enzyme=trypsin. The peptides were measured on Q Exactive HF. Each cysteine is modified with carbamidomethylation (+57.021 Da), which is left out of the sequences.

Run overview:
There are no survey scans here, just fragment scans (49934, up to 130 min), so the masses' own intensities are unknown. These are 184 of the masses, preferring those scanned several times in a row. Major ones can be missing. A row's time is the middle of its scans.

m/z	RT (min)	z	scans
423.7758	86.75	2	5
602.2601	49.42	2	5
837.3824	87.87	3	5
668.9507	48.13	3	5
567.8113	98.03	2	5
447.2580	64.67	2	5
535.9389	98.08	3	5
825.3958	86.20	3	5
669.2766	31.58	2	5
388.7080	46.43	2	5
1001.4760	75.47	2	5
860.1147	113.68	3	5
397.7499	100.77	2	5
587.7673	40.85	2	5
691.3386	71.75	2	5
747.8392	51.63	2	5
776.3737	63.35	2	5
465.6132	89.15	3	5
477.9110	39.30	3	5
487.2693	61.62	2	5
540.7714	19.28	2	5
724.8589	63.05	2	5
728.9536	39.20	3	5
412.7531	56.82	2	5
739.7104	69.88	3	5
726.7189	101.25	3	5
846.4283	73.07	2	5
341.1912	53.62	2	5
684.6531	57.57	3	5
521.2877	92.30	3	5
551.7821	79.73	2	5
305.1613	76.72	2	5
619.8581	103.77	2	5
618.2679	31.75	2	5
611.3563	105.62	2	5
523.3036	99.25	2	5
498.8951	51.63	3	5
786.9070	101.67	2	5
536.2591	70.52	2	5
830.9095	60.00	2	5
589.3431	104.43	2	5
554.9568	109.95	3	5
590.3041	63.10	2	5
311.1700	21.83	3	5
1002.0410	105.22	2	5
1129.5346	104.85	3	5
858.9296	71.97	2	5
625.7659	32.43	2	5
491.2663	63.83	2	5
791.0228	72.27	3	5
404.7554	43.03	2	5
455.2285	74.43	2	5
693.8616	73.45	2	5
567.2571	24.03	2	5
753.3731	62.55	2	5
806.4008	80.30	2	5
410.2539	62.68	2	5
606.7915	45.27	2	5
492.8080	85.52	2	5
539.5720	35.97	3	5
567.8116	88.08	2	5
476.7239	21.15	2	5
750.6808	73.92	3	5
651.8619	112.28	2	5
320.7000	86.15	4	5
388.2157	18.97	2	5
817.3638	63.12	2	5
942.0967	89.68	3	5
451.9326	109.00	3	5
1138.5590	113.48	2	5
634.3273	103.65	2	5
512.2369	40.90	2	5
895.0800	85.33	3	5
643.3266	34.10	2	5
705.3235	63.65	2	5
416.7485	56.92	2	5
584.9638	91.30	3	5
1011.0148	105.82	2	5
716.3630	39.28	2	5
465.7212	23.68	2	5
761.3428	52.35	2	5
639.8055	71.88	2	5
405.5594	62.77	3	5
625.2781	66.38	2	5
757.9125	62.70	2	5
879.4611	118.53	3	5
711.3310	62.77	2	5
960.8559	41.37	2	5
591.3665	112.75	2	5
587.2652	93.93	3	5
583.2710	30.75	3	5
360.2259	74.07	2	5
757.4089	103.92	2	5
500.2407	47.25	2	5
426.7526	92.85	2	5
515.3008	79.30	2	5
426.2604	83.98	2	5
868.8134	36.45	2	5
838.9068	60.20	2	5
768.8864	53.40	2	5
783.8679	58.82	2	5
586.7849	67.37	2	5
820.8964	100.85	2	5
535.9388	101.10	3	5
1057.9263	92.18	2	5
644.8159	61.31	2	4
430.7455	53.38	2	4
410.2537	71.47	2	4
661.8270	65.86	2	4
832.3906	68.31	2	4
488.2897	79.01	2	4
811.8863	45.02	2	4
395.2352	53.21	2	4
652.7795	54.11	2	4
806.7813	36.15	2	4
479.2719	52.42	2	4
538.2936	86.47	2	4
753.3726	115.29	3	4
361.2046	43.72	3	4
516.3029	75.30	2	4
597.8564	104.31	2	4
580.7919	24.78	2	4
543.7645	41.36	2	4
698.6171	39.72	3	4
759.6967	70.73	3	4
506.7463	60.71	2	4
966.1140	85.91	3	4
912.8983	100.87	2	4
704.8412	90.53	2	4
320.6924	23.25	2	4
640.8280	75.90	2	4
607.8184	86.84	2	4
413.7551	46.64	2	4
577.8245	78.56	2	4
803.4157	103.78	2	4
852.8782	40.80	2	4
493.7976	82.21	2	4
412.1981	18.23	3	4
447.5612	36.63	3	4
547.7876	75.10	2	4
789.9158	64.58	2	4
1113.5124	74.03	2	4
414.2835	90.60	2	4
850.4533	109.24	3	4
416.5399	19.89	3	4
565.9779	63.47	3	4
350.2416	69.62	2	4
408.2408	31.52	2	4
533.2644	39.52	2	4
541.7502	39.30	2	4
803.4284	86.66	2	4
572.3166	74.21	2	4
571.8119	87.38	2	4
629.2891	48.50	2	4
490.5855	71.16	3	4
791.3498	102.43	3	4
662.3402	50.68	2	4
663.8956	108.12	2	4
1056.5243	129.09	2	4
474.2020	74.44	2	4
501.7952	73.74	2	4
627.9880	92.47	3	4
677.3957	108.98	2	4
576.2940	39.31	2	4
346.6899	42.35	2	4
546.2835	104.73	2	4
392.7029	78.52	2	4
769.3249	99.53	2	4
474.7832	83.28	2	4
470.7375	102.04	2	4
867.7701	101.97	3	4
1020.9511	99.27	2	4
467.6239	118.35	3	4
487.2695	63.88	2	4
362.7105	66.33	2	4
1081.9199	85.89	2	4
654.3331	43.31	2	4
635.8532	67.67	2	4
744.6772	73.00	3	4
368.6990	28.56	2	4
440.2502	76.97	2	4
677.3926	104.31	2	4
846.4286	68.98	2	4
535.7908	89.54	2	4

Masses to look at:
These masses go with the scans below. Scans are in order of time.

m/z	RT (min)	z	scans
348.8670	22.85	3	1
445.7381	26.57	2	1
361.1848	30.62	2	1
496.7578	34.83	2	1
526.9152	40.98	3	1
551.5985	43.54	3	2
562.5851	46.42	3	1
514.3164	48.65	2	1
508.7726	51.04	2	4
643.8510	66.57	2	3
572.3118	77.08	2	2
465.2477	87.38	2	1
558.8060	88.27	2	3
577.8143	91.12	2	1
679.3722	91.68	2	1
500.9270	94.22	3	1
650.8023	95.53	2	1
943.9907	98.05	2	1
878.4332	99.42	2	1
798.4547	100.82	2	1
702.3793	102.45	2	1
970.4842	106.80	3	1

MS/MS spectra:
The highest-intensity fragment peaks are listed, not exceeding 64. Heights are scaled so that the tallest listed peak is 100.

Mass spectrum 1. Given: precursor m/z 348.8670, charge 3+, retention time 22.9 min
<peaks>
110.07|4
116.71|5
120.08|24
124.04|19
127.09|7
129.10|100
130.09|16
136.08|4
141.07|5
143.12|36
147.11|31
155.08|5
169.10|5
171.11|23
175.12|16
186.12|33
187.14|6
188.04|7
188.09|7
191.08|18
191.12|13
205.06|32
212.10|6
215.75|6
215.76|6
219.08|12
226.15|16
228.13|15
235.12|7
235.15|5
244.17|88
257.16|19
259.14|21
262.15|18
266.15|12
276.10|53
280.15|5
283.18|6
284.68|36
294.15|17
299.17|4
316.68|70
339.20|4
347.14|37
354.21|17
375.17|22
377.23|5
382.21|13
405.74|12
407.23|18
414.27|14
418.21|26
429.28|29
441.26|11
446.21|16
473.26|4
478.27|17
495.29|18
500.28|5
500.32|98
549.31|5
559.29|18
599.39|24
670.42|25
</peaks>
ID: VAGM[Oxidation]AVAGKPK
Estimated confidence: secure
Fragment assignments:
<peaks>
110.07|4 ?
116.71|5 ?
120.08|24 ?
124.04|19 ?
127.09|7 ?
129.10|100 y_1-H2O
130.09|16 y_1-NH3
136.08|4 ?
141.07|5 ?
143.12|36 a_2
147.11|31 y_1
155.08|5 ?
169.10|5 ?
171.11|23 b_2
175.12|16 ?
186.12|33 ?
187.14|6 ?
188.04|7 ?
188.09|7 ?
191.08|18 ?
191.12|13 ?
205.06|32 ?
212.10|6 ?
215.75|6 ?
215.76|6 ?
219.08|12 ?
226.15|16 y_2-H2O
228.13|15 b_3
235.12|7 ?
235.15|5 ?
244.17|88 y_2
257.16|19 int. AGK
259.14|21 ?
262.15|18 ?
266.15|12 ?
276.10|53 int. AGM[Oxidation]
280.15|5 ?
283.18|6 int. GKP
284.68|36 ?
294.15|17 ?
299.17|4 int. AVAG
316.68|70 ?
339.20|4 ?
347.14|37 int. AGM[Oxidation]A
354.21|17 int. AGKP
375.17|22 b_4
377.23|5 ?
382.21|13 b_5-CH4SO
405.74|12 ?
407.23|18 ?
414.27|14 ?
418.21|26 a_5
429.28|29 y_4
441.26|11 y_10-CH4SO 2+
446.21|16 b_5
473.26|4 y_10 2+
478.27|17 ?
495.29|18 ?
500.28|5 ?
500.32|98 y_5
549.31|5 ?
559.29|18 ?
599.39|24 y_6
670.42|25 y_7
</peaks>

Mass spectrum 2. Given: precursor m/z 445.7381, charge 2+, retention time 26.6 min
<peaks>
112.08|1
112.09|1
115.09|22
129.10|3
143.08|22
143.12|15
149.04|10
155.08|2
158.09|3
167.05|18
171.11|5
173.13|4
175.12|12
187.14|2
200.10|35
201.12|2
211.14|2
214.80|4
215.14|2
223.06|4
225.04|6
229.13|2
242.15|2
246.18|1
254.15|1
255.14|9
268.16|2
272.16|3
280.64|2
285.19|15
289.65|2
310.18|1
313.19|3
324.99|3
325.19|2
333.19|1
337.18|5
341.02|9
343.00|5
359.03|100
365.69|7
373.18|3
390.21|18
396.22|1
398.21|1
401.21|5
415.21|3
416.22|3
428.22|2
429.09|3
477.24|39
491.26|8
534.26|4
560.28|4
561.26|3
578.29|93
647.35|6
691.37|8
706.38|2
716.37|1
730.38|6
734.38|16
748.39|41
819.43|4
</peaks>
ID: AAGLTSGSAR
Estimated confidence: probable
Fragment assignments:
<peaks>
112.08|1 ?
112.09|1 Imm-R-NH3
115.09|22 a_2
129.10|3 ?
143.08|22 b_2
143.12|15 int. GL-CO
149.04|10 ?
155.08|2 ?
158.09|3 y_1-NH3
167.05|18 ?
171.11|5 int. GL
173.13|4 ?
175.12|12 y_1
187.14|2 int. LT-CO
200.10|35 b_3
201.12|2 ?
211.14|2 ?
214.80|4 ?
215.14|2 int. LT
223.06|4 ?
225.04|6 ?
229.13|2 y_2-NH3
242.15|2 int. AGL
246.18|1 ?
254.15|1 int. GLT-H2O
255.14|9 ?
268.16|2 ?
272.16|3 int. GLT
280.64|2 y_6-H2O 2+
285.19|15 a_4
289.65|2 y_6 2+
310.18|1 ?
313.19|3 b_4
324.99|3 ?
325.19|2 ?
333.19|1 y_3
337.18|5 y_7-H2O 2+
341.02|9 ?
343.00|5 ?
359.03|100 ?
365.69|7 y_8-H2O 2+
373.18|3 y_4-NH3
390.21|18 y_4
396.22|1 b_5-H2O
398.21|1 ?
401.21|5 y_9-H2O 2+
415.21|3 ?
416.22|3 ?
428.22|2 ?
429.09|3 ?
477.24|39 y_5
491.26|8 ?
534.26|4 ?
560.28|4 y_6-H2O
561.26|3 y_6-NH3
578.29|93 y_6
647.35|6 ?
691.37|8 y_7
706.38|2 ?
716.37|1 ?
730.38|6 y_8-H2O
734.38|16 ?
748.39|41 y_8
819.43|4 y_9
</peaks>

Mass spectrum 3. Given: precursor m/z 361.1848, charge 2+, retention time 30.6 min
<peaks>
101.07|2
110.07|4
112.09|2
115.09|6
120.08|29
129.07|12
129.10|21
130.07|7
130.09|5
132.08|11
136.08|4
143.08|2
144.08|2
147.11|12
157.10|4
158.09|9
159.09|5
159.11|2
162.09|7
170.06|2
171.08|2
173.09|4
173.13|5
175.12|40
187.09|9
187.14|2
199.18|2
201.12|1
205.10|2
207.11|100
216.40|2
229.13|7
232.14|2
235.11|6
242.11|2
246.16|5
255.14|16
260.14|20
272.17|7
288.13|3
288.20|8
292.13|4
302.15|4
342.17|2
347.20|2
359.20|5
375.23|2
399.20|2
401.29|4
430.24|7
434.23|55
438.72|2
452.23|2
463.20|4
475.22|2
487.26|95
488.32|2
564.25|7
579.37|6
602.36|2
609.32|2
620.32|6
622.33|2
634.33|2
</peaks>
ID: SFGASPR
Estimated confidence: secure
Fragment assignments:
<peaks>
101.07|2 int. GA-CO
110.07|4 ?
112.09|2 Imm-R-NH3
115.09|6 ?
120.08|29 Imm-F
129.07|12 int. GA
129.10|21 ?
130.07|7 ?
130.09|5 ?
132.08|11 ?
136.08|4 ?
143.08|2 ?
144.08|2 ?
147.11|12 ?
157.10|4 ?
158.09|9 y_1-NH3
159.09|5 ?
159.11|2 ?
162.09|7 ?
170.06|2 ?
171.08|2 ?
173.09|4 ?
173.13|5 ?
175.12|40 y_1
187.09|9 ?
187.14|2 ?
199.18|2 ?
201.12|1 ?
205.10|2 int. FG
207.11|100 a_2
216.40|2 ?
229.13|7 ?
232.14|2 ?
235.11|6 b_2
242.11|2 ?
246.16|5 ?
255.14|16 y_2-NH3
260.14|20 ?
272.17|7 y_2
288.13|3 ?
288.20|8 ?
292.13|4 b_3
302.15|4 ?
342.17|2 y_3-NH3
347.20|2 ?
359.20|5 y_3
375.23|2 ?
399.20|2 ?
401.29|4 ?
430.24|7 y_4
434.23|55 ?
438.72|2 ?
452.23|2 ?
463.20|4 ?
475.22|2 ?
487.26|95 y_5
488.32|2 ?
564.25|7 ?
579.37|6 ?
602.36|2 ?
609.32|2 ?
620.32|6 ?
622.33|2 ?
634.33|2 y_6
</peaks>

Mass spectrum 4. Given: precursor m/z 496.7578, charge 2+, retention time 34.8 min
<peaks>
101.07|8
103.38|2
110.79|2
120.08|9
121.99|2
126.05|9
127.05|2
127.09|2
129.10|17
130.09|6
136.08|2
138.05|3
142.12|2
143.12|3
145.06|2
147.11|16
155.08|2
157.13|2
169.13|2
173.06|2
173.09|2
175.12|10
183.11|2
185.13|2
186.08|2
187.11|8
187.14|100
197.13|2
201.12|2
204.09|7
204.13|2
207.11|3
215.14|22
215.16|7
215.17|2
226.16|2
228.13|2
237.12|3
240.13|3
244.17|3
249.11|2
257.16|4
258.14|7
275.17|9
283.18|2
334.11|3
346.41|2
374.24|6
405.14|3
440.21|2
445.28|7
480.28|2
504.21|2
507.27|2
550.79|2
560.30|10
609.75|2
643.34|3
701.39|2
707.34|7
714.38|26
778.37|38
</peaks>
ID: TLAM[Oxidation]DAVQK
Estimated confidence: secure
Fragment assignments:
<peaks>
101.07|8 Imm-Q
103.38|2 ?
110.79|2 ?
120.08|9 ?
121.99|2 ?
126.05|9 ?
127.05|2 ?
127.09|2 ?
129.10|17 y_1-H2O
130.09|6 y_1-NH3
136.08|2 ?
138.05|3 ?
142.12|2 ?
143.12|3 ?
145.06|2 ?
147.11|16 y_1
155.08|2 ?
157.13|2 int. LA-CO
169.13|2 ?
173.06|2 ?
173.09|2 ?
175.12|10 ?
183.11|2 ?
185.13|2 int. LA
186.08|2 ?
187.11|8 ?
187.14|100 a_2
197.13|2 b_2-H2O
201.12|2 ?
204.09|7 ?
204.13|2 ?
207.11|3 ?
215.14|22 b_2
215.16|7 ?
215.17|2 ?
226.16|2 ?
228.13|2 int. VQ
237.12|3 ?
240.13|3 ?
244.17|3 ?
249.11|2 ?
257.16|4 y_2-H2O
258.14|7 y_2-NH3
275.17|9 y_2
283.18|2 ?
334.11|3 int. AM[Oxidation]D
346.41|2 ?
374.24|6 y_3
405.14|3 int. AM[Oxidation]DA
440.21|2 ?
445.28|7 y_4
480.28|2 ?
504.21|2 ?
507.27|2 ?
550.79|2 ?
560.30|10 y_5
609.75|2 ?
643.34|3 y_6-CH4SO
701.39|2 ?
707.34|7 y_6
714.38|26 y_7-CH4SO
778.37|38 y_7
</peaks>

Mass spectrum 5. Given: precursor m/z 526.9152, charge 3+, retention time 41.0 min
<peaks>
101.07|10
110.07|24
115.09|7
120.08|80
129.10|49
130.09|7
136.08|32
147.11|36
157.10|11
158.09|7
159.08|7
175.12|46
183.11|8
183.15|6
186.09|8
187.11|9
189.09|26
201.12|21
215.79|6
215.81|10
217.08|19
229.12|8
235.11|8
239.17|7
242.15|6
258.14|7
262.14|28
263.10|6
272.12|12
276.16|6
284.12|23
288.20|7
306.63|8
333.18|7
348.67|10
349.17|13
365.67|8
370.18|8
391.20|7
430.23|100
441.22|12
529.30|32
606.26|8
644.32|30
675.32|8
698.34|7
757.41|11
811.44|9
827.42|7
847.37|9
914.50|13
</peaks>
ID: SEKDSM[Oxidation]GAIDVPADK
Estimated confidence: secure
Fragment assignments:
<peaks>
101.07|10 ?
110.07|24 ?
115.09|7 ?
120.08|80 ?
129.10|49 y_1-H2O
130.09|7 y_1-NH3
136.08|32 ?
147.11|36 y_1
157.10|11 ?
158.09|7 ?
159.08|7 ?
175.12|46 ?
183.11|8 ?
183.15|6 ?
186.09|8 ?
187.11|9 ?
189.09|26 a_2
201.12|21 ?
215.79|6 ?
215.81|10 ?
217.08|19 b_2
229.12|8 ?
235.11|8 ?
239.17|7 ?
242.15|6 int. GAI
258.14|7 ?
262.14|28 y_2
263.10|6 ?
272.12|12 ?
276.16|6 ?
284.12|23 int. PAD
288.20|7 ?
306.63|8 ?
333.18|7 y_3
348.67|10 ?
349.17|13 ?
365.67|8 ?
370.18|8 ?
391.20|7 ?
430.23|100 y_4
441.22|12 ?
529.30|32 y_5
606.26|8 ?
644.32|30 y_6
675.32|8 ?
698.34|7 ?
757.41|11 y_7
811.44|9 ?
827.42|7 ?
847.37|9 ?
914.50|13 ?
</peaks>

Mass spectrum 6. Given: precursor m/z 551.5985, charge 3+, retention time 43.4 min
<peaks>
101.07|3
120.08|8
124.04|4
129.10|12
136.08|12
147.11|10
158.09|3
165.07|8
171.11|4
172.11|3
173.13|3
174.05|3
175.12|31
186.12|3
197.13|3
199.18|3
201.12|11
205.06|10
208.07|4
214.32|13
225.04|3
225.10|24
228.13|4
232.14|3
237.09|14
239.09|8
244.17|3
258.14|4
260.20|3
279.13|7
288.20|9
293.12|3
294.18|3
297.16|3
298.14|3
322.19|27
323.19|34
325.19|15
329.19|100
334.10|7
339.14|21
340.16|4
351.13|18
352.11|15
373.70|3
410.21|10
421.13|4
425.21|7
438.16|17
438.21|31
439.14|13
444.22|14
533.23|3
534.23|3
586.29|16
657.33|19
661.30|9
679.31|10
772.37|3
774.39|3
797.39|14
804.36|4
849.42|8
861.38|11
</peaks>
ID: no confident match

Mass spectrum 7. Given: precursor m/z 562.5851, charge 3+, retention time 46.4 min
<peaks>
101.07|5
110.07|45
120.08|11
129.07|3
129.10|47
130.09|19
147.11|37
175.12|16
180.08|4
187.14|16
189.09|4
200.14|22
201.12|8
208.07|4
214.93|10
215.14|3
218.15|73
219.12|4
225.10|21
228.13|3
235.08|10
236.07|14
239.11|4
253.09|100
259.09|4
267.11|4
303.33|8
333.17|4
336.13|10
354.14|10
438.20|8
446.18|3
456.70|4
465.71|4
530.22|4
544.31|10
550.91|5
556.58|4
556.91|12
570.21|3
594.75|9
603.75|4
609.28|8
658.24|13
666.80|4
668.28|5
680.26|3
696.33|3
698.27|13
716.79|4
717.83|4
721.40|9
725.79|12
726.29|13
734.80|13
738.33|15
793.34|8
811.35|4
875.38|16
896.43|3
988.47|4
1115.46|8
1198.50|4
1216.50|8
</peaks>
ID: no peptide assigned

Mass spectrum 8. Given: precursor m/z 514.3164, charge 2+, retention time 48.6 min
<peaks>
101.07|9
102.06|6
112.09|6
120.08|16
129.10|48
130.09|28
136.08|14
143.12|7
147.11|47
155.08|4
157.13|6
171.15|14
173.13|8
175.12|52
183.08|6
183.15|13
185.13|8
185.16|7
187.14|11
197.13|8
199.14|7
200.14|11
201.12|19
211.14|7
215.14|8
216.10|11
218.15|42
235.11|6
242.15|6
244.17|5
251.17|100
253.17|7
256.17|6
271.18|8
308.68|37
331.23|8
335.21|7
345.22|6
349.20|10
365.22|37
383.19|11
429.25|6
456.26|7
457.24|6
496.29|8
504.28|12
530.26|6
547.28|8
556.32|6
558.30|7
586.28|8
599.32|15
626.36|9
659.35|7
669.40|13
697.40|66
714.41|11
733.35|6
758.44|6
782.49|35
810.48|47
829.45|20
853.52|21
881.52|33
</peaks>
ID: LRGEIGALAK
Estimated confidence: secure
Fragment assignments:
<peaks>
101.07|9 ?
102.06|6 Imm-E
112.09|6 Imm-R-NH3
120.08|16 ?
129.10|48 y_1-H2O
130.09|28 y_1-NH3
136.08|14 ?
143.12|7 ?
147.11|47 y_1
155.08|4 ?
157.13|6 ?
171.15|14 ?
173.13|8 ?
175.12|52 ?
183.08|6 ?
183.15|13 ?
185.13|8 ?
185.16|7 ?
187.14|11 ?
197.13|8 ?
199.14|7 ?
200.14|11 y_2-H2O
201.12|19 y_2-NH3
211.14|7 ?
215.14|8 ?
216.10|11 ?
218.15|42 y_2
235.11|6 ?
242.15|6 int. IGA
244.17|5 ?
251.17|100 ?
253.17|7 b_2-NH3
256.17|6 int. ALA
271.18|8 ?
308.68|37 ?
331.23|8 y_3
335.21|7 ?
345.22|6 ?
349.20|10 b_7 2+
365.22|37 ?
383.19|11 ?
429.25|6 ?
456.26|7 b_4
457.24|6 ?
496.29|8 ?
504.28|12 ?
530.26|6 ?
547.28|8 ?
556.32|6 ?
558.30|7 ?
586.28|8 ?
599.32|15 ?
626.36|9 b_6
659.35|7 ?
669.40|13 a_7
697.40|66 b_7
714.41|11 ?
733.35|6 ?
758.44|6 y_8
782.49|35 a_8
810.48|47 b_8
829.45|20 ?
853.52|21 a_9
881.52|33 b_9
</peaks>

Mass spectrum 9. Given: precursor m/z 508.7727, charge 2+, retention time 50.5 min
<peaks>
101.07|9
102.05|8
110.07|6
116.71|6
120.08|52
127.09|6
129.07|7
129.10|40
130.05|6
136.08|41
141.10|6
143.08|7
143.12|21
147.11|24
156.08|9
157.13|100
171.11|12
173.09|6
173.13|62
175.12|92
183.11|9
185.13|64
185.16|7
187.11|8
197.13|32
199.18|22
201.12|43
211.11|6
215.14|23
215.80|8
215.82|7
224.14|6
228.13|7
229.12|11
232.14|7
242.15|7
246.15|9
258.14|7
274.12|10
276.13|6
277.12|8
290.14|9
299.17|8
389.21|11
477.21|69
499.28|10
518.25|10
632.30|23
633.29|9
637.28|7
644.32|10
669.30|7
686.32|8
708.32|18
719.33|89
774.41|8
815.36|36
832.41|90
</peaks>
ID: ALLSNEVDR
Estimated confidence: secure
Fragment assignments:
<peaks>
101.07|9 ?
102.05|8 Imm-E
110.07|6 ?
116.71|6 ?
120.08|52 ?
127.09|6 ?
129.07|7 ?
129.10|40 ?
130.05|6 ?
136.08|41 ?
141.10|6 ?
143.08|7 ?
143.12|21 ?
147.11|24 ?
156.08|9 ?
157.13|100 a_2
171.11|12 ?
173.09|6 ?
173.13|62 ?
175.12|92 y_1
183.11|9 ?
185.13|64 b_2
185.16|7 ?
187.11|8 ?
197.13|32 ?
199.18|22 ?
201.12|43 ?
211.11|6 ?
215.14|23 ?
215.80|8 ?
215.82|7 ?
224.14|6 ?
228.13|7 ?
229.12|11 ?
232.14|7 ?
242.15|7 ?
246.15|9 ?
258.14|7 ?
274.12|10 ?
276.13|6 ?
277.12|8 ?
290.14|9 y_2
299.17|8 ?
389.21|11 y_3
477.21|69 ?
499.28|10 ?
518.25|10 y_4
632.30|23 y_5
633.29|9 ?
637.28|7 ?
644.32|10 ?
669.30|7 ?
686.32|8 ?
708.32|18 ?
719.33|89 y_6
774.41|8 ?
815.36|36 ?
832.41|90 y_7
</peaks>

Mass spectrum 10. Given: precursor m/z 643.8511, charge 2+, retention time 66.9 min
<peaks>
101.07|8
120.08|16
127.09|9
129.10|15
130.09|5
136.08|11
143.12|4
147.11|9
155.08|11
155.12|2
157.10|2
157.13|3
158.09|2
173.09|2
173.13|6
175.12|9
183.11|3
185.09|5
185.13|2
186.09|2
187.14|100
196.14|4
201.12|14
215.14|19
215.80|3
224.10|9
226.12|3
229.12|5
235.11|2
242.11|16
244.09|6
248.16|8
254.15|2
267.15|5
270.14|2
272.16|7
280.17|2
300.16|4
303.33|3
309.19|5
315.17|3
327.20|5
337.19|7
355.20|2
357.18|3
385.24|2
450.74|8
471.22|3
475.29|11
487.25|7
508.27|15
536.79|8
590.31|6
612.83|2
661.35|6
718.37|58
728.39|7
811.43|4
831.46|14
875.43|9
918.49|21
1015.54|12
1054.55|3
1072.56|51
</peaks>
ID: TIGPSLGADNITK
Estimated confidence: secure
Fragment assignments:
<peaks>
101.07|8 ?
120.08|16 ?
127.09|9 int. GP-CO
129.10|15 y_1-H2O
130.09|5 y_1-NH3
136.08|11 ?
143.12|4 ?
147.11|9 y_1
155.08|11 int. GP
155.12|2 ?
157.10|2 int. PS-CO
157.13|3 ?
158.09|2 ?
173.09|2 ?
173.13|6 int. SL-CO
175.12|9 ?
183.11|3 int. SL-H2O
185.09|5 int. PS
185.13|2 ?
186.09|2 ?
187.14|100 a_2
196.14|4 ?
201.12|14 int. SL
215.14|19 b_2
215.80|3 ?
224.10|9 int. GPS-H2O
226.12|3 ?
229.12|5 ?
235.11|2 ?
242.11|16 int. GPS
244.09|6 int. GAD
248.16|8 y_2
254.15|2 b_3-H2O
267.15|5 ?
270.14|2 ?
272.16|7 b_3
280.17|2 ?
300.16|4 ?
303.33|3 ?
309.19|5 ?
315.17|3 ?
327.20|5 ?
337.19|7 ?
355.20|2 int. IGPS
357.18|3 int. LGAD
385.24|2 ?
450.74|8 y_9-H2O 2+
471.22|3 ?
475.29|11 y_4
487.25|7 ?
508.27|15 y_10 2+
536.79|8 y_11 2+
590.31|6 y_5
612.83|2 ?
661.35|6 y_6
718.37|58 y_7
728.39|7 ?
811.43|4 ?
831.46|14 y_8
875.43|9 ?
918.49|21 y_9
1015.54|12 y_10
1054.55|3 y_11-H2O
1072.56|51 y_11
</peaks>

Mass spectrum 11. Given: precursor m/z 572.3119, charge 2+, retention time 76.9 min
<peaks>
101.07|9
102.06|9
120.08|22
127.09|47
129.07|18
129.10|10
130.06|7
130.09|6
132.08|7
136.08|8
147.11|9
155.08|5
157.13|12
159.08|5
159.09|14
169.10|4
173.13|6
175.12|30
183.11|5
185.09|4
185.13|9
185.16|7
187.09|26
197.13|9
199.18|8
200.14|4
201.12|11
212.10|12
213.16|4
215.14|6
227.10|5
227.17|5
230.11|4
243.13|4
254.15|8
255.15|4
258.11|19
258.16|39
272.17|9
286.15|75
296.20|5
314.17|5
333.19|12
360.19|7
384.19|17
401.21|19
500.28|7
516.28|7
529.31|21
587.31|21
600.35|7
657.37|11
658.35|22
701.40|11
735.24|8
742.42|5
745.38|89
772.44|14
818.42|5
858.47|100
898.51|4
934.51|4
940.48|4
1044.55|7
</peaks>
ID: VWLSASVPER
Estimated confidence: secure
Fragment assignments:
<peaks>
101.07|9 ?
102.06|9 Imm-E
120.08|22 ?
127.09|47 ?
129.07|18 ?
129.10|10 ?
130.06|7 ?
130.09|6 ?
132.08|7 ?
136.08|8 ?
147.11|9 ?
155.08|5 ?
157.13|12 ?
159.08|5 int. SA
159.09|14 Imm-W
169.10|4 ?
173.13|6 int. LS-CO
175.12|30 y_1
183.11|5 int. LS-H2O
185.09|4 ?
185.13|9 ?
185.16|7 ?
187.09|26 ?
197.13|9 int. VP
199.18|8 ?
200.14|4 ?
201.12|11 int. LS
212.10|12 ?
213.16|4 ?
215.14|6 ?
227.10|5 int. PE
227.17|5 ?
230.11|4 ?
243.13|4 ?
254.15|8 ?
255.15|4 ?
258.11|19 ?
258.16|39 a_2
272.17|9 ?
286.15|75 b_2
296.20|5 ?
314.17|5 ?
333.19|12 ?
360.19|7 ?
384.19|17 y_3-NH3
401.21|19 y_3
500.28|7 y_4
516.28|7 ?
529.31|21 ?
587.31|21 y_5
600.35|7 ?
657.37|11 ?
658.35|22 y_6
701.40|11 ?
735.24|8 ?
742.42|5 ?
745.38|89 y_7
772.44|14 ?
818.42|5 ?
858.47|100 y_8
898.51|4 ?
934.51|4 ?
940.48|4 ?
1044.55|7 y_9
</peaks>

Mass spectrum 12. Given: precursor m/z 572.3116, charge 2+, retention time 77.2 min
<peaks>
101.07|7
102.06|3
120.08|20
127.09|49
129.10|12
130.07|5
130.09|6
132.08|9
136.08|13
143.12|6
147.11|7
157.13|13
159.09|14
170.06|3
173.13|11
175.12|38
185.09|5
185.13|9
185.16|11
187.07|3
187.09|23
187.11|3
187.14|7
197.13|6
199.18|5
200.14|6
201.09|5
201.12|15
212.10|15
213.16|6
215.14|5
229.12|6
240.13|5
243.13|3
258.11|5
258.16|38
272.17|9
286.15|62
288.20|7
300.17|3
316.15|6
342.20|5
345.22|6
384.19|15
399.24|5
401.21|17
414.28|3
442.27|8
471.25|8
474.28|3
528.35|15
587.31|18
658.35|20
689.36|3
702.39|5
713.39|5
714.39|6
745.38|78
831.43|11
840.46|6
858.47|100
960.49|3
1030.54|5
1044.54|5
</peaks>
Same precursor as scan 11 and at about the same time. Recurring here: that scan's b_2, y_1, y_3, y_5, y_6, y_7, y_8 and y_9.
ID: VWLSASVPER
Estimated confidence: secure
Fragment assignments:
<peaks>
101.07|7 ?
102.06|3 Imm-E
120.08|20 ?
127.09|49 ?
129.10|12 ?
130.07|5 ?
130.09|6 ?
132.08|9 ?
136.08|13 ?
143.12|6 ?
147.11|7 ?
157.13|13 ?
159.09|14 Imm-W
170.06|3 ?
173.13|11 int. LS-CO
175.12|38 y_1
185.09|5 ?
185.13|9 ?
185.16|11 ?
187.07|3 ?
187.09|23 ?
187.11|3 int. SV
187.14|7 ?
197.13|6 int. VP
199.18|5 ?
200.14|6 ?
201.09|5 ?
201.12|15 int. LS
212.10|15 ?
213.16|6 ?
215.14|5 ?
229.12|6 ?
240.13|5 ?
243.13|3 ?
258.11|5 ?
258.16|38 a_2
272.17|9 int. WL-CO
286.15|62 b_2
288.20|7 ?
300.17|3 int. WL
316.15|6 ?
342.20|5 ?
345.22|6 ?
384.19|15 y_3-NH3
399.24|5 b_3
401.21|17 y_3
414.28|3 ?
442.27|8 ?
471.25|8 ?
474.28|3 ?
528.35|15 ?
587.31|18 y_5
658.35|20 y_6
689.36|3 ?
702.39|5 ?
713.39|5 ?
714.39|6 ?
745.38|78 y_7
831.43|11 ?
840.46|6 b_8
858.47|100 y_8
960.49|3 ?
1030.54|5 ?
1044.54|5 y_9
</peaks>

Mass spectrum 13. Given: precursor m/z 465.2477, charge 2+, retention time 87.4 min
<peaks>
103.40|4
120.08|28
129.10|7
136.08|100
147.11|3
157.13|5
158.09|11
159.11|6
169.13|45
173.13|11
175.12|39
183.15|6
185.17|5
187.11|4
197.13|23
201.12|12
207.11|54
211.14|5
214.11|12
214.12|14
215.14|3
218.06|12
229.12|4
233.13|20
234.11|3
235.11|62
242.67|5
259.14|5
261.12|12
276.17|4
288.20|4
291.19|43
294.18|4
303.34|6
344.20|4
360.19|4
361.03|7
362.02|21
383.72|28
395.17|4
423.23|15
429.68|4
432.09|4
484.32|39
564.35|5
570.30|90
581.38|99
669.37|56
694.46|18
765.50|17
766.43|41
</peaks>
ID: YPVFFTR
Estimated confidence: secure
Fragment assignments:
<peaks>
103.40|4 ?
120.08|28 Imm-F
129.10|7 ?
136.08|100 Imm-Y
147.11|3 ?
157.13|5 ?
158.09|11 y_1-NH3
159.11|6 ?
169.13|45 int. PV-CO
173.13|11 ?
175.12|39 y_1
183.15|6 ?
185.17|5 ?
187.11|4 ?
197.13|23 int. PV
201.12|12 ?
207.11|54 ?
211.14|5 ?
214.11|12 ?
214.12|14 ?
215.14|3 ?
218.06|12 ?
229.12|4 ?
233.13|20 a_2
234.11|3 ?
235.11|62 ?
242.67|5 ?
259.14|5 y_2-NH3
261.12|12 b_2
276.17|4 y_2
288.20|4 ?
291.19|43 ?
294.18|4 ?
303.34|6 ?
344.20|4 int. PVF
360.19|4 b_3
361.03|7 ?
362.02|21 ?
383.72|28 y_6 2+
395.17|4 ?
423.23|15 y_3
429.68|4 ?
432.09|4 ?
484.32|39 ?
564.35|5 ?
570.30|90 y_4
581.38|99 ?
669.37|56 y_5
694.46|18 ?
765.50|17 ?
766.43|41 y_6
</peaks>

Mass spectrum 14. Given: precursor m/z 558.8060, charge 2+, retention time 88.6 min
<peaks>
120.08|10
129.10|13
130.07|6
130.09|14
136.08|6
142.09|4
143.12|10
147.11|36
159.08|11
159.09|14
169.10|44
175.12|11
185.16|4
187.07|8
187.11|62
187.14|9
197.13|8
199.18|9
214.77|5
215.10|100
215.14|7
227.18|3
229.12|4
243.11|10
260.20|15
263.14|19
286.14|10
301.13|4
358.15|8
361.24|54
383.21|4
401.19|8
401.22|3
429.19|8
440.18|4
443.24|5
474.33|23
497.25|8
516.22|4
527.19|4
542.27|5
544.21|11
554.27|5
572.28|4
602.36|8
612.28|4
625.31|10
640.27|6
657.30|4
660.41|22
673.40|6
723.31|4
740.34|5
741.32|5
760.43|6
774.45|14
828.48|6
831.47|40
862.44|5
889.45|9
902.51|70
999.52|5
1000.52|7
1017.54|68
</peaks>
ID: VDAGNWITIK
Estimated confidence: secure
Fragment assignments:
<peaks>
120.08|10 ?
129.10|13 y_1-H2O
130.07|6 ?
130.09|14 y_1-NH3
136.08|6 ?
142.09|4 ?
143.12|10 ?
147.11|36 y_1
159.08|11 int. DA-CO
159.09|14 Imm-W
169.10|44 ?
175.12|11 ?
185.16|4 ?
187.07|8 int. DA
187.11|62 a_2
187.14|9 int. IT-CO
197.13|8 int. IT-H2O
199.18|9 ?
214.77|5 ?
215.10|100 b_2
215.14|7 int. IT
227.18|3 ?
229.12|4 ?
243.11|10 int. AGN
260.20|15 y_2
263.14|19 ?
286.14|10 b_3
301.13|4 int. NW
358.15|8 ?
361.24|54 y_3
383.21|4 int. WIT-H2O
401.19|8 ?
401.22|3 int. WIT
429.19|8 int. AGNW
440.18|4 b_5-NH3
443.24|5 y_8-NH3 2+
474.33|23 y_4
497.25|8 ?
516.22|4 ?
527.19|4 ?
542.27|5 ?
544.21|11 ?
554.27|5 ?
572.28|4 ?
602.36|8 ?
612.28|4 ?
625.31|10 ?
640.27|6 ?
657.30|4 ?
660.41|22 y_5
673.40|6 ?
723.31|4 ?
740.34|5 ?
741.32|5 ?
760.43|6 ?
774.45|14 y_6
828.48|6 ?
831.47|40 y_7
862.44|5 ?
889.45|9 ?
902.51|70 y_8
999.52|5 y_9-H2O
1000.52|7 y_9-NH3
1017.54|68 y_9
</peaks>

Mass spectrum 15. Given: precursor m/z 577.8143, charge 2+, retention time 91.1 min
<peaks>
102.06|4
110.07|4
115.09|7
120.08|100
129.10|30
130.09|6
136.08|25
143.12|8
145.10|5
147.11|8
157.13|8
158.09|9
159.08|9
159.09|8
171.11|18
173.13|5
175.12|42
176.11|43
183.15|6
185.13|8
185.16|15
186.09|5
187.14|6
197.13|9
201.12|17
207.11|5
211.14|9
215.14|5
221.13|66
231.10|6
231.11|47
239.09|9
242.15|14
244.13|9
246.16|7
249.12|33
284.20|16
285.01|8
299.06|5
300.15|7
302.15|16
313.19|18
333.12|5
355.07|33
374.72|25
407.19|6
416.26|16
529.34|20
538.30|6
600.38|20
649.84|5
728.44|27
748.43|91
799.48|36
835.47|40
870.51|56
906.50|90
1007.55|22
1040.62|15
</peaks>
ID: FTASPLSLYR
Estimated confidence: probable
Fragment assignments:
<peaks>
102.06|4 ?
110.07|4 ?
115.09|7 ?
120.08|100 Imm-F
129.10|30 ?
130.09|6 ?
136.08|25 Imm-Y
143.12|8 ?
145.10|5 ?
147.11|8 ?
157.13|8 ?
158.09|9 y_1-NH3
159.08|9 int. AS
159.09|8 ?
171.11|18 ?
173.13|5 int. LS-CO
175.12|42 y_1
176.11|43 ?
183.15|6 int. PL-CO
185.13|8 ?
185.16|15 ?
186.09|5 ?
187.14|6 ?
197.13|9 ?
201.12|17 int. LS
207.11|5 ?
211.14|9 int. PL
215.14|5 ?
221.13|66 a_2
231.10|6 ?
231.11|47 b_2-H2O
239.09|9 ?
242.15|14 ?
244.13|9 ?
246.16|7 ?
249.12|33 b_2
284.20|16 ?
285.01|8 ?
299.06|5 ?
300.15|7 ?
302.15|16 b_3-H2O
313.19|18 ?
333.12|5 ?
355.07|33 ?
374.72|25 y_6 2+
407.19|6 b_4
416.26|16 ?
529.34|20 ?
538.30|6 y_4
600.38|20 ?
649.84|5 ?
728.44|27 ?
748.43|91 y_6
799.48|36 ?
835.47|40 y_7
870.51|56 ?
906.50|90 y_8
1007.55|22 y_9
1040.62|15 ?
</peaks>

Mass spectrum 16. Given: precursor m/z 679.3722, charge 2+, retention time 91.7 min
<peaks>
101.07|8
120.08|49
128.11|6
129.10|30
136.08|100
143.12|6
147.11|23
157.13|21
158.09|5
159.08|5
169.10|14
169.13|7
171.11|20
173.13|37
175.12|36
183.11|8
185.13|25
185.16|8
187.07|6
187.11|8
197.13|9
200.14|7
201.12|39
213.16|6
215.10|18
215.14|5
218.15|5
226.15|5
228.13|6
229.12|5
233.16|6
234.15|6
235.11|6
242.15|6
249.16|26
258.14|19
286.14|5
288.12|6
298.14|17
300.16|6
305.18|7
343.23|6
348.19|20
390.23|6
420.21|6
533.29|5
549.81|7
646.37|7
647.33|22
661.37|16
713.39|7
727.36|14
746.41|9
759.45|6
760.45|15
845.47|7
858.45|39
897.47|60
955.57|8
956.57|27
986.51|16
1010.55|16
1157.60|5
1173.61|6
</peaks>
ID: ALYIGISSYSGVK
Estimated confidence: probable
Fragment assignments:
<peaks>
101.07|8 ?
120.08|49 ?
128.11|6 ?
129.10|30 y_1-H2O
136.08|100 Imm-Y
143.12|6 ?
147.11|23 y_1
157.13|21 a_2
158.09|5 ?
159.08|5 ?
169.10|14 ?
169.13|7 ?
171.11|20 ?
173.13|37 ?
175.12|36 ?
183.11|8 ?
185.13|25 b_2
185.16|8 ?
187.07|6 ?
187.11|8 ?
197.13|9 ?
200.14|7 ?
201.12|39 ?
213.16|6 ?
215.10|18 ?
215.14|5 ?
218.15|5 ?
226.15|5 ?
228.13|6 ?
229.12|5 ?
233.16|6 ?
234.15|6 ?
235.11|6 ?
242.15|6 ?
249.16|26 ?
258.14|19 int. GIS
286.14|5 ?
288.12|6 ?
298.14|17 ?
300.16|6 ?
305.18|7 ?
343.23|6 ?
348.19|20 b_3
390.23|6 y_4
420.21|6 ?
533.29|5 ?
549.81|7 ?
646.37|7 ?
647.33|22 ?
661.37|16 ?
713.39|7 ?
727.36|14 y_7
746.41|9 ?
759.45|6 ?
760.45|15 ?
845.47|7 ?
858.45|39 ?
897.47|60 y_9
955.57|8 ?
956.57|27 ?
986.51|16 ?
1010.55|16 y_10
1157.60|5 ?
1173.61|6 y_11
</peaks>

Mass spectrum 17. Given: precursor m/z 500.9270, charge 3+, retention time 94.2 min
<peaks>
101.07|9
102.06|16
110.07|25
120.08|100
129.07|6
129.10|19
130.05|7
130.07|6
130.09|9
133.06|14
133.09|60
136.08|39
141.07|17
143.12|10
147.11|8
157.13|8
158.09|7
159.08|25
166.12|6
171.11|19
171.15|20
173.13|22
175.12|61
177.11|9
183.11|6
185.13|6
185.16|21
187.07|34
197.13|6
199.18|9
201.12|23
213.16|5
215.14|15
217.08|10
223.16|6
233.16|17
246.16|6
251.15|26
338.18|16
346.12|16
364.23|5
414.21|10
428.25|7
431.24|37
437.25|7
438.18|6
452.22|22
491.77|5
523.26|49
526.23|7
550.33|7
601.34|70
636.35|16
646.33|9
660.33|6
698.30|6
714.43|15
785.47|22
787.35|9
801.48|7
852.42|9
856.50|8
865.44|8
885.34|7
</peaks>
ID: GETDELAALVAQQR
Estimated confidence: probable
Fragment assignments:
<peaks>
101.07|9 Imm-Q
102.06|16 Imm-E
110.07|25 ?
120.08|100 ?
129.07|6 ?
129.10|19 ?
130.05|7 ?
130.07|6 ?
130.09|9 ?
133.06|14 ?
133.09|60 ?
136.08|39 ?
141.07|17 ?
143.12|10 ?
147.11|8 ?
157.13|8 ?
158.09|7 y_1-NH3
159.08|25 a_2
166.12|6 ?
171.11|19 ?
171.15|20 ?
173.13|22 ?
175.12|61 y_1
177.11|9 ?
183.11|6 ?
185.13|6 ?
185.16|21 ?
187.07|34 b_2
197.13|6 ?
199.18|9 ?
201.12|23 ?
213.16|5 ?
215.14|15 ?
217.08|10 ?
223.16|6 ?
233.16|17 ?
246.16|6 ?
251.15|26 ?
338.18|16 ?
346.12|16 int. ETD
364.23|5 ?
414.21|10 y_3-NH3
428.25|7 ?
431.24|37 y_3
437.25|7 ?
438.18|6 ?
452.22|22 ?
491.77|5 ?
523.26|49 ?
526.23|7 ?
550.33|7 ?
601.34|70 y_5
636.35|16 ?
646.33|9 ?
660.33|6 ?
698.30|6 b_7-H2O
714.43|15 y_6
785.47|22 y_7
787.35|9 b_8
801.48|7 ?
852.42|9 ?
856.50|8 y_8
865.44|8 ?
885.34|7 ?
</peaks>

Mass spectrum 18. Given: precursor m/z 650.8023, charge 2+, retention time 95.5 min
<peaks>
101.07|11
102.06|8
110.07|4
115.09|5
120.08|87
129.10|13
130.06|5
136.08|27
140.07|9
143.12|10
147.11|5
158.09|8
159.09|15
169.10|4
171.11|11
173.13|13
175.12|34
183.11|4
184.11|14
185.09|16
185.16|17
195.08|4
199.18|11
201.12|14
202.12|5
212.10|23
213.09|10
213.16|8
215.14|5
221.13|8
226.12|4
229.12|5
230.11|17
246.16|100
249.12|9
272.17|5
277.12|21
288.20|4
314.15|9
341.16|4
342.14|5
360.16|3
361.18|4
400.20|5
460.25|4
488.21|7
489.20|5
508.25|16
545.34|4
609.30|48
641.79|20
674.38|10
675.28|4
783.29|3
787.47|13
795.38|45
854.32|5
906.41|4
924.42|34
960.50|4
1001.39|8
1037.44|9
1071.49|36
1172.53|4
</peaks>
ID: QTFEWTFDAR
Estimated confidence: secure
Fragment assignments:
<peaks>
101.07|11 a_1
102.06|8 Imm-E
110.07|4 ?
115.09|5 ?
120.08|87 Imm-F
129.10|13 ?
130.06|5 ?
136.08|27 ?
140.07|9 ?
143.12|10 ?
147.11|5 ?
158.09|8 y_1-NH3
159.09|15 Imm-W
169.10|4 ?
171.11|11 ?
173.13|13 ?
175.12|34 y_1
183.11|4 ?
184.11|14 ?
185.09|16 ?
185.16|17 ?
195.08|4 ?
199.18|11 ?
201.12|14 ?
202.12|5 a_2
212.10|23 b_2-H2O
213.09|10 b_2-NH3
213.16|8 ?
215.14|5 ?
221.13|8 int. TF-CO
226.12|4 ?
229.12|5 ?
230.11|17 b_2
246.16|100 y_2
249.12|9 int. TF
272.17|5 ?
277.12|21 int. FE
288.20|4 ?
314.15|9 ?
341.16|4 ?
342.14|5 ?
360.16|3 b_3-NH3
361.18|4 y_3
400.20|5 ?
460.25|4 ?
488.21|7 b_4-H2O
489.20|5 b_4-NH3
508.25|16 y_4
545.34|4 ?
609.30|48 y_5
641.79|20 prec-H2O 2+
674.38|10 ?
675.28|4 b_5-NH3
783.29|3 ?
787.47|13 ?
795.38|45 y_6
854.32|5 ?
906.41|4 y_7-H2O
924.42|34 y_7
960.50|4 ?
1001.39|8 ?
1037.44|9 b_8-H2O
1071.49|36 y_8
1172.53|4 y_9
</peaks>

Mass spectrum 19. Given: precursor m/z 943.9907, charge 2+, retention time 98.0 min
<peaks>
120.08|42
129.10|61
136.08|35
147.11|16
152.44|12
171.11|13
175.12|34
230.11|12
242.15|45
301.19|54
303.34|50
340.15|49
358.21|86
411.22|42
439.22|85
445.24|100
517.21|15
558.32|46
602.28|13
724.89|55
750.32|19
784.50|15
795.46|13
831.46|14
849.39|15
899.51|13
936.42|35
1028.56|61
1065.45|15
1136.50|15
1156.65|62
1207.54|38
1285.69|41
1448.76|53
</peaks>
ID: [Gln->pyro-Glu]-QDLVYEKEDLLISGPGK
Estimated confidence: secure
Fragment assignments:
<peaks>
120.08|42 ?
129.10|61 y_1-H2O
136.08|35 Imm-Y
147.11|16 y_1
152.44|12 ?
171.11|13 ?
175.12|34 ?
230.11|12 ?
242.15|45 ?
301.19|54 y_3
303.34|50 ?
340.15|49 b_3
358.21|86 y_4
411.22|42 a_4
439.22|85 b_4
445.24|100 y_5
517.21|15 ?
558.32|46 y_6
602.28|13 b_5
724.89|55 y_13 2+
750.32|19 ?
784.50|15 y_8
795.46|13 ?
831.46|14 ?
849.39|15 ?
899.51|13 y_9
936.42|35 ?
1028.56|61 y_10
1065.45|15 ?
1136.50|15 ?
1156.65|62 y_11
1207.54|38 ?
1285.69|41 y_12
1448.76|53 y_13
</peaks>

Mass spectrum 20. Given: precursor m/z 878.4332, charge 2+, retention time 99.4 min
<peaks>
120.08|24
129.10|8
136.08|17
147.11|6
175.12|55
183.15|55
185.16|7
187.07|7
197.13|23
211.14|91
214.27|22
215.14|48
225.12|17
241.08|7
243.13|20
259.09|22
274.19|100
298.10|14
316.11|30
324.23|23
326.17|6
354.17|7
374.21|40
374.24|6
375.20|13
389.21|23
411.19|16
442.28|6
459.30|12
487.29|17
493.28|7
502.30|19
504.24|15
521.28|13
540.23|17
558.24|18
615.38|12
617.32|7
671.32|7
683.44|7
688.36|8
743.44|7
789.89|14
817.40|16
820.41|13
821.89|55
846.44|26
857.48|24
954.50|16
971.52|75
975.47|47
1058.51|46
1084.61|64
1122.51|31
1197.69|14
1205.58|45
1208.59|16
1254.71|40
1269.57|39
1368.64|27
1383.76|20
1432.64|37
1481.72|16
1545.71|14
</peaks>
ID: IPLYFM[Oxidation]GTEALEAER
Estimated confidence: secure
Fragment assignments:
<peaks>
120.08|24 Imm-F
129.10|8 ?
136.08|17 Imm-Y
147.11|6 ?
175.12|55 y_1
183.15|55 a_2
185.16|7 ?
187.07|7 ?
197.13|23 ?
211.14|91 b_2
214.27|22 ?
215.14|48 ?
225.12|17 ?
241.08|7 ?
243.13|20 ?
259.09|22 ?
274.19|100 ?
298.10|14 ?
316.11|30 ?
324.23|23 b_3
326.17|6 ?
354.17|7 ?
374.21|40 int. PLY
374.24|6 ?
375.20|13 y_3
389.21|23 ?
411.19|16 ?
442.28|6 ?
459.30|12 a_4
487.29|17 b_4
493.28|7 ?
502.30|19 ?
504.24|15 y_4
521.28|13 int. PLYF
540.23|17 ?
558.24|18 ?
615.38|12 ?
617.32|7 y_5
671.32|7 ?
683.44|7 ?
688.36|8 y_6
743.44|7 ?
789.89|14 y_14-CH4SO 2+
817.40|16 y_7
820.41|13 b_7-H2O
821.89|55 y_14 2+
846.44|26 prec-CH4SO 2+
857.48|24 ?
954.50|16 ?
971.52|75 ?
975.47|47 y_9
1058.51|46 y_10-CH4SO
1084.61|64 ?
1122.51|31 y_10
1197.69|14 ?
1205.58|45 y_11-CH4SO
1208.59|16 ?
1254.71|40 ?
1269.57|39 y_11
1368.64|27 y_12-CH4SO
1383.76|20 ?
1432.64|37 y_12
1481.72|16 y_13-CH4SO
1545.71|14 y_13
</peaks>
Looks chimeric with: EIEEGLINNQILDVR [z=2] - b_2 at 243.13, y_2 at 274.19, y_3 at 389.21, y_4 at 502.30, b_5 at 558.24, y_5 at 615.38, b_6 at 671.32, y_6 at 743.44, y_7 at 857.48, y_8 at 971.52, y_9 at 1084.61, y_10 at 1197.69, y_11 at 1254.71, y_12 at 1383.76

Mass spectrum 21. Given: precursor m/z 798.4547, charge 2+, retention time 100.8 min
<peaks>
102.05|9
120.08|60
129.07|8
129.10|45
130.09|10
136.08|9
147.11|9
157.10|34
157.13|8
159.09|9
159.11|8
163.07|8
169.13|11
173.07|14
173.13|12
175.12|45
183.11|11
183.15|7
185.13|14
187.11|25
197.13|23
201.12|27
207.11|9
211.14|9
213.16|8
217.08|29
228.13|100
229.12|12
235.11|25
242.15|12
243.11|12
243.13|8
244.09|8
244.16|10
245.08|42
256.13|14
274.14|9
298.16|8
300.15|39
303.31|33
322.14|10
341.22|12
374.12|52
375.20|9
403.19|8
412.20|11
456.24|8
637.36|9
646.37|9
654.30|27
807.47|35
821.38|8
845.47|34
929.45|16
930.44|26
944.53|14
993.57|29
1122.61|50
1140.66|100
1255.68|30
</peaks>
ID: GVALDPVVAQSIGEIK
Estimated confidence: probable
Fragment assignments:
<peaks>
102.05|9 Imm-E
120.08|60 ?
129.07|8 ?
129.10|45 a_2
130.09|10 y_1-NH3
136.08|9 ?
147.11|9 y_1
157.10|34 b_2
157.13|8 ?
159.09|9 ?
159.11|8 ?
163.07|8 ?
169.13|11 ?
173.07|14 ?
173.13|12 ?
175.12|45 ?
183.11|11 ?
183.15|7 ?
185.13|14 ?
187.11|25 ?
197.13|23 ?
201.12|27 ?
207.11|9 ?
211.14|9 ?
213.16|8 ?
217.08|29 ?
228.13|100 b_3
229.12|12 ?
235.11|25 ?
242.15|12 ?
243.11|12 ?
243.13|8 ?
244.09|8 ?
244.16|10 ?
245.08|42 ?
256.13|14 ?
274.14|9 ?
298.16|8 ?
300.15|39 int. ALD
303.31|33 ?
322.14|10 ?
341.22|12 b_4
374.12|52 ?
375.20|9 ?
403.19|8 ?
412.20|11 ?
456.24|8 b_5
637.36|9 ?
646.37|9 y_6
654.30|27 ?
807.47|35 ?
821.38|8 ?
845.47|34 y_8
929.45|16 ?
930.44|26 ?
944.53|14 y_9
993.57|29 ?
1122.61|50 ?
1140.66|100 y_11
1255.68|30 y_12
</peaks>

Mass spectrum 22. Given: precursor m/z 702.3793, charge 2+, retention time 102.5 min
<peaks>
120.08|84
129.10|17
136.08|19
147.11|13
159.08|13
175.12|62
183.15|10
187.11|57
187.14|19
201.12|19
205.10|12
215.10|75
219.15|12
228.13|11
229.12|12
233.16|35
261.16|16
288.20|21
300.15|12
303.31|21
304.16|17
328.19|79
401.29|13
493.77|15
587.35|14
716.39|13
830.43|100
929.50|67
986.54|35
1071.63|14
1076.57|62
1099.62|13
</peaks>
ID: DVLFVNEADIIR
Estimated confidence: secure
Fragment assignments:
<peaks>
120.08|84 Imm-F
129.10|17 ?
136.08|19 ?
147.11|13 ?
159.08|13 ?
175.12|62 y_1
183.15|10 ?
187.11|57 a_2
187.14|19 ?
201.12|19 int. DI-CO
205.10|12 ?
215.10|75 b_2
219.15|12 ?
228.13|11 ?
229.12|12 int. DI
233.16|35 int. LF-CO
261.16|16 int. LF
288.20|21 y_2
300.15|12 int. ADI
303.31|21 ?
304.16|17 ?
328.19|79 b_3
401.29|13 y_3
493.77|15 ?
587.35|14 y_5
716.39|13 y_6
830.43|100 y_7
929.50|67 y_8
986.54|35 ?
1071.63|14 ?
1076.57|62 y_9
1099.62|13 ?
</peaks>

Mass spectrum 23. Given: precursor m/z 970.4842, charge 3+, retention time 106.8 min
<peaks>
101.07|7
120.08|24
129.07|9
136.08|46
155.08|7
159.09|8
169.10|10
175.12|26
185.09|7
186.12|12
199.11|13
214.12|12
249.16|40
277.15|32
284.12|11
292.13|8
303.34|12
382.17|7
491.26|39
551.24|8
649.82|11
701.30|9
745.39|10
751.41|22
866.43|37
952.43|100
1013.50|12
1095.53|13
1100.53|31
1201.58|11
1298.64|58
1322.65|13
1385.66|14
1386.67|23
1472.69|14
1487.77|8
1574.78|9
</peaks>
ID: LYYQAGYHVVQLSSPTSFDFISAASR via the M+2 peak
Estimated confidence: secure
Fragment assignments:
<peaks>
101.07|7 Imm-Q
120.08|24 Imm-F
129.07|9 int. AG
136.08|46 Imm-Y
155.08|7 ?
159.09|8 ?
169.10|10 ?
175.12|26 y_1
185.09|7 int. SP
186.12|12 ?
199.11|13 int. PT
214.12|12 ?
249.16|40 a_2
277.15|32 b_2
284.12|11 ?
292.13|8 int. YQ
303.34|12 ?
382.17|7 ?
491.26|39 y_5
551.24|8 ?
649.82|11 y_12 2+
701.30|9 ?
745.39|10 ?
751.41|22 y_7
866.43|37 y_8
952.43|100 ?
1013.50|12 y_9
1095.53|13 b_9
1100.53|31 y_10
1201.58|11 y_11
1298.64|58 y_12
1322.65|13 b_11
1385.66|14 y_13
1386.67|23 y_13 isotope
1472.69|14 y_14
1487.77|8 ?
1574.78|9 ?
</peaks>

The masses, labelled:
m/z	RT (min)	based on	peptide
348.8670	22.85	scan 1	VAGM[Oxidation]AVAGKPK
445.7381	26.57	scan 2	AAGLTSGSAR
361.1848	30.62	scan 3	SFGASPR
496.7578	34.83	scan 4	TLAM[Oxidation]DAVQK
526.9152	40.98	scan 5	SEKDSM[Oxidation]GAIDVPADK
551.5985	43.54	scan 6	not assigned
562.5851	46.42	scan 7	not assigned
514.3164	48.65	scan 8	LRGEIGALAK
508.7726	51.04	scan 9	ALLSNEVDR
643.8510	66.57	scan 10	TIGPSLGADNITK
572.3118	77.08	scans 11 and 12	VWLSASVPER
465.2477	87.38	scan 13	YPVFFTR
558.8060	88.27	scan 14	VDAGNWITIK
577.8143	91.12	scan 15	FTASPLSLYR
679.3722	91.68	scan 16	ALYIGISSYSGVK
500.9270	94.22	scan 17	GETDELAALVAQQR
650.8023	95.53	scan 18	QTFEWTFDAR
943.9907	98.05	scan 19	[Gln->pyro-Glu]-QDLVYEKEDLLISGPGK
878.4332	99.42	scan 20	IPLYFM[Oxidation]GTEALEAER
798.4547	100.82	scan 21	GVALDPVVAQSIGEIK
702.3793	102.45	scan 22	DVLFVNEADIIR
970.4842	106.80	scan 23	LYYQAGYHVVQLSSPTSFDFISAASR via the M+2 peak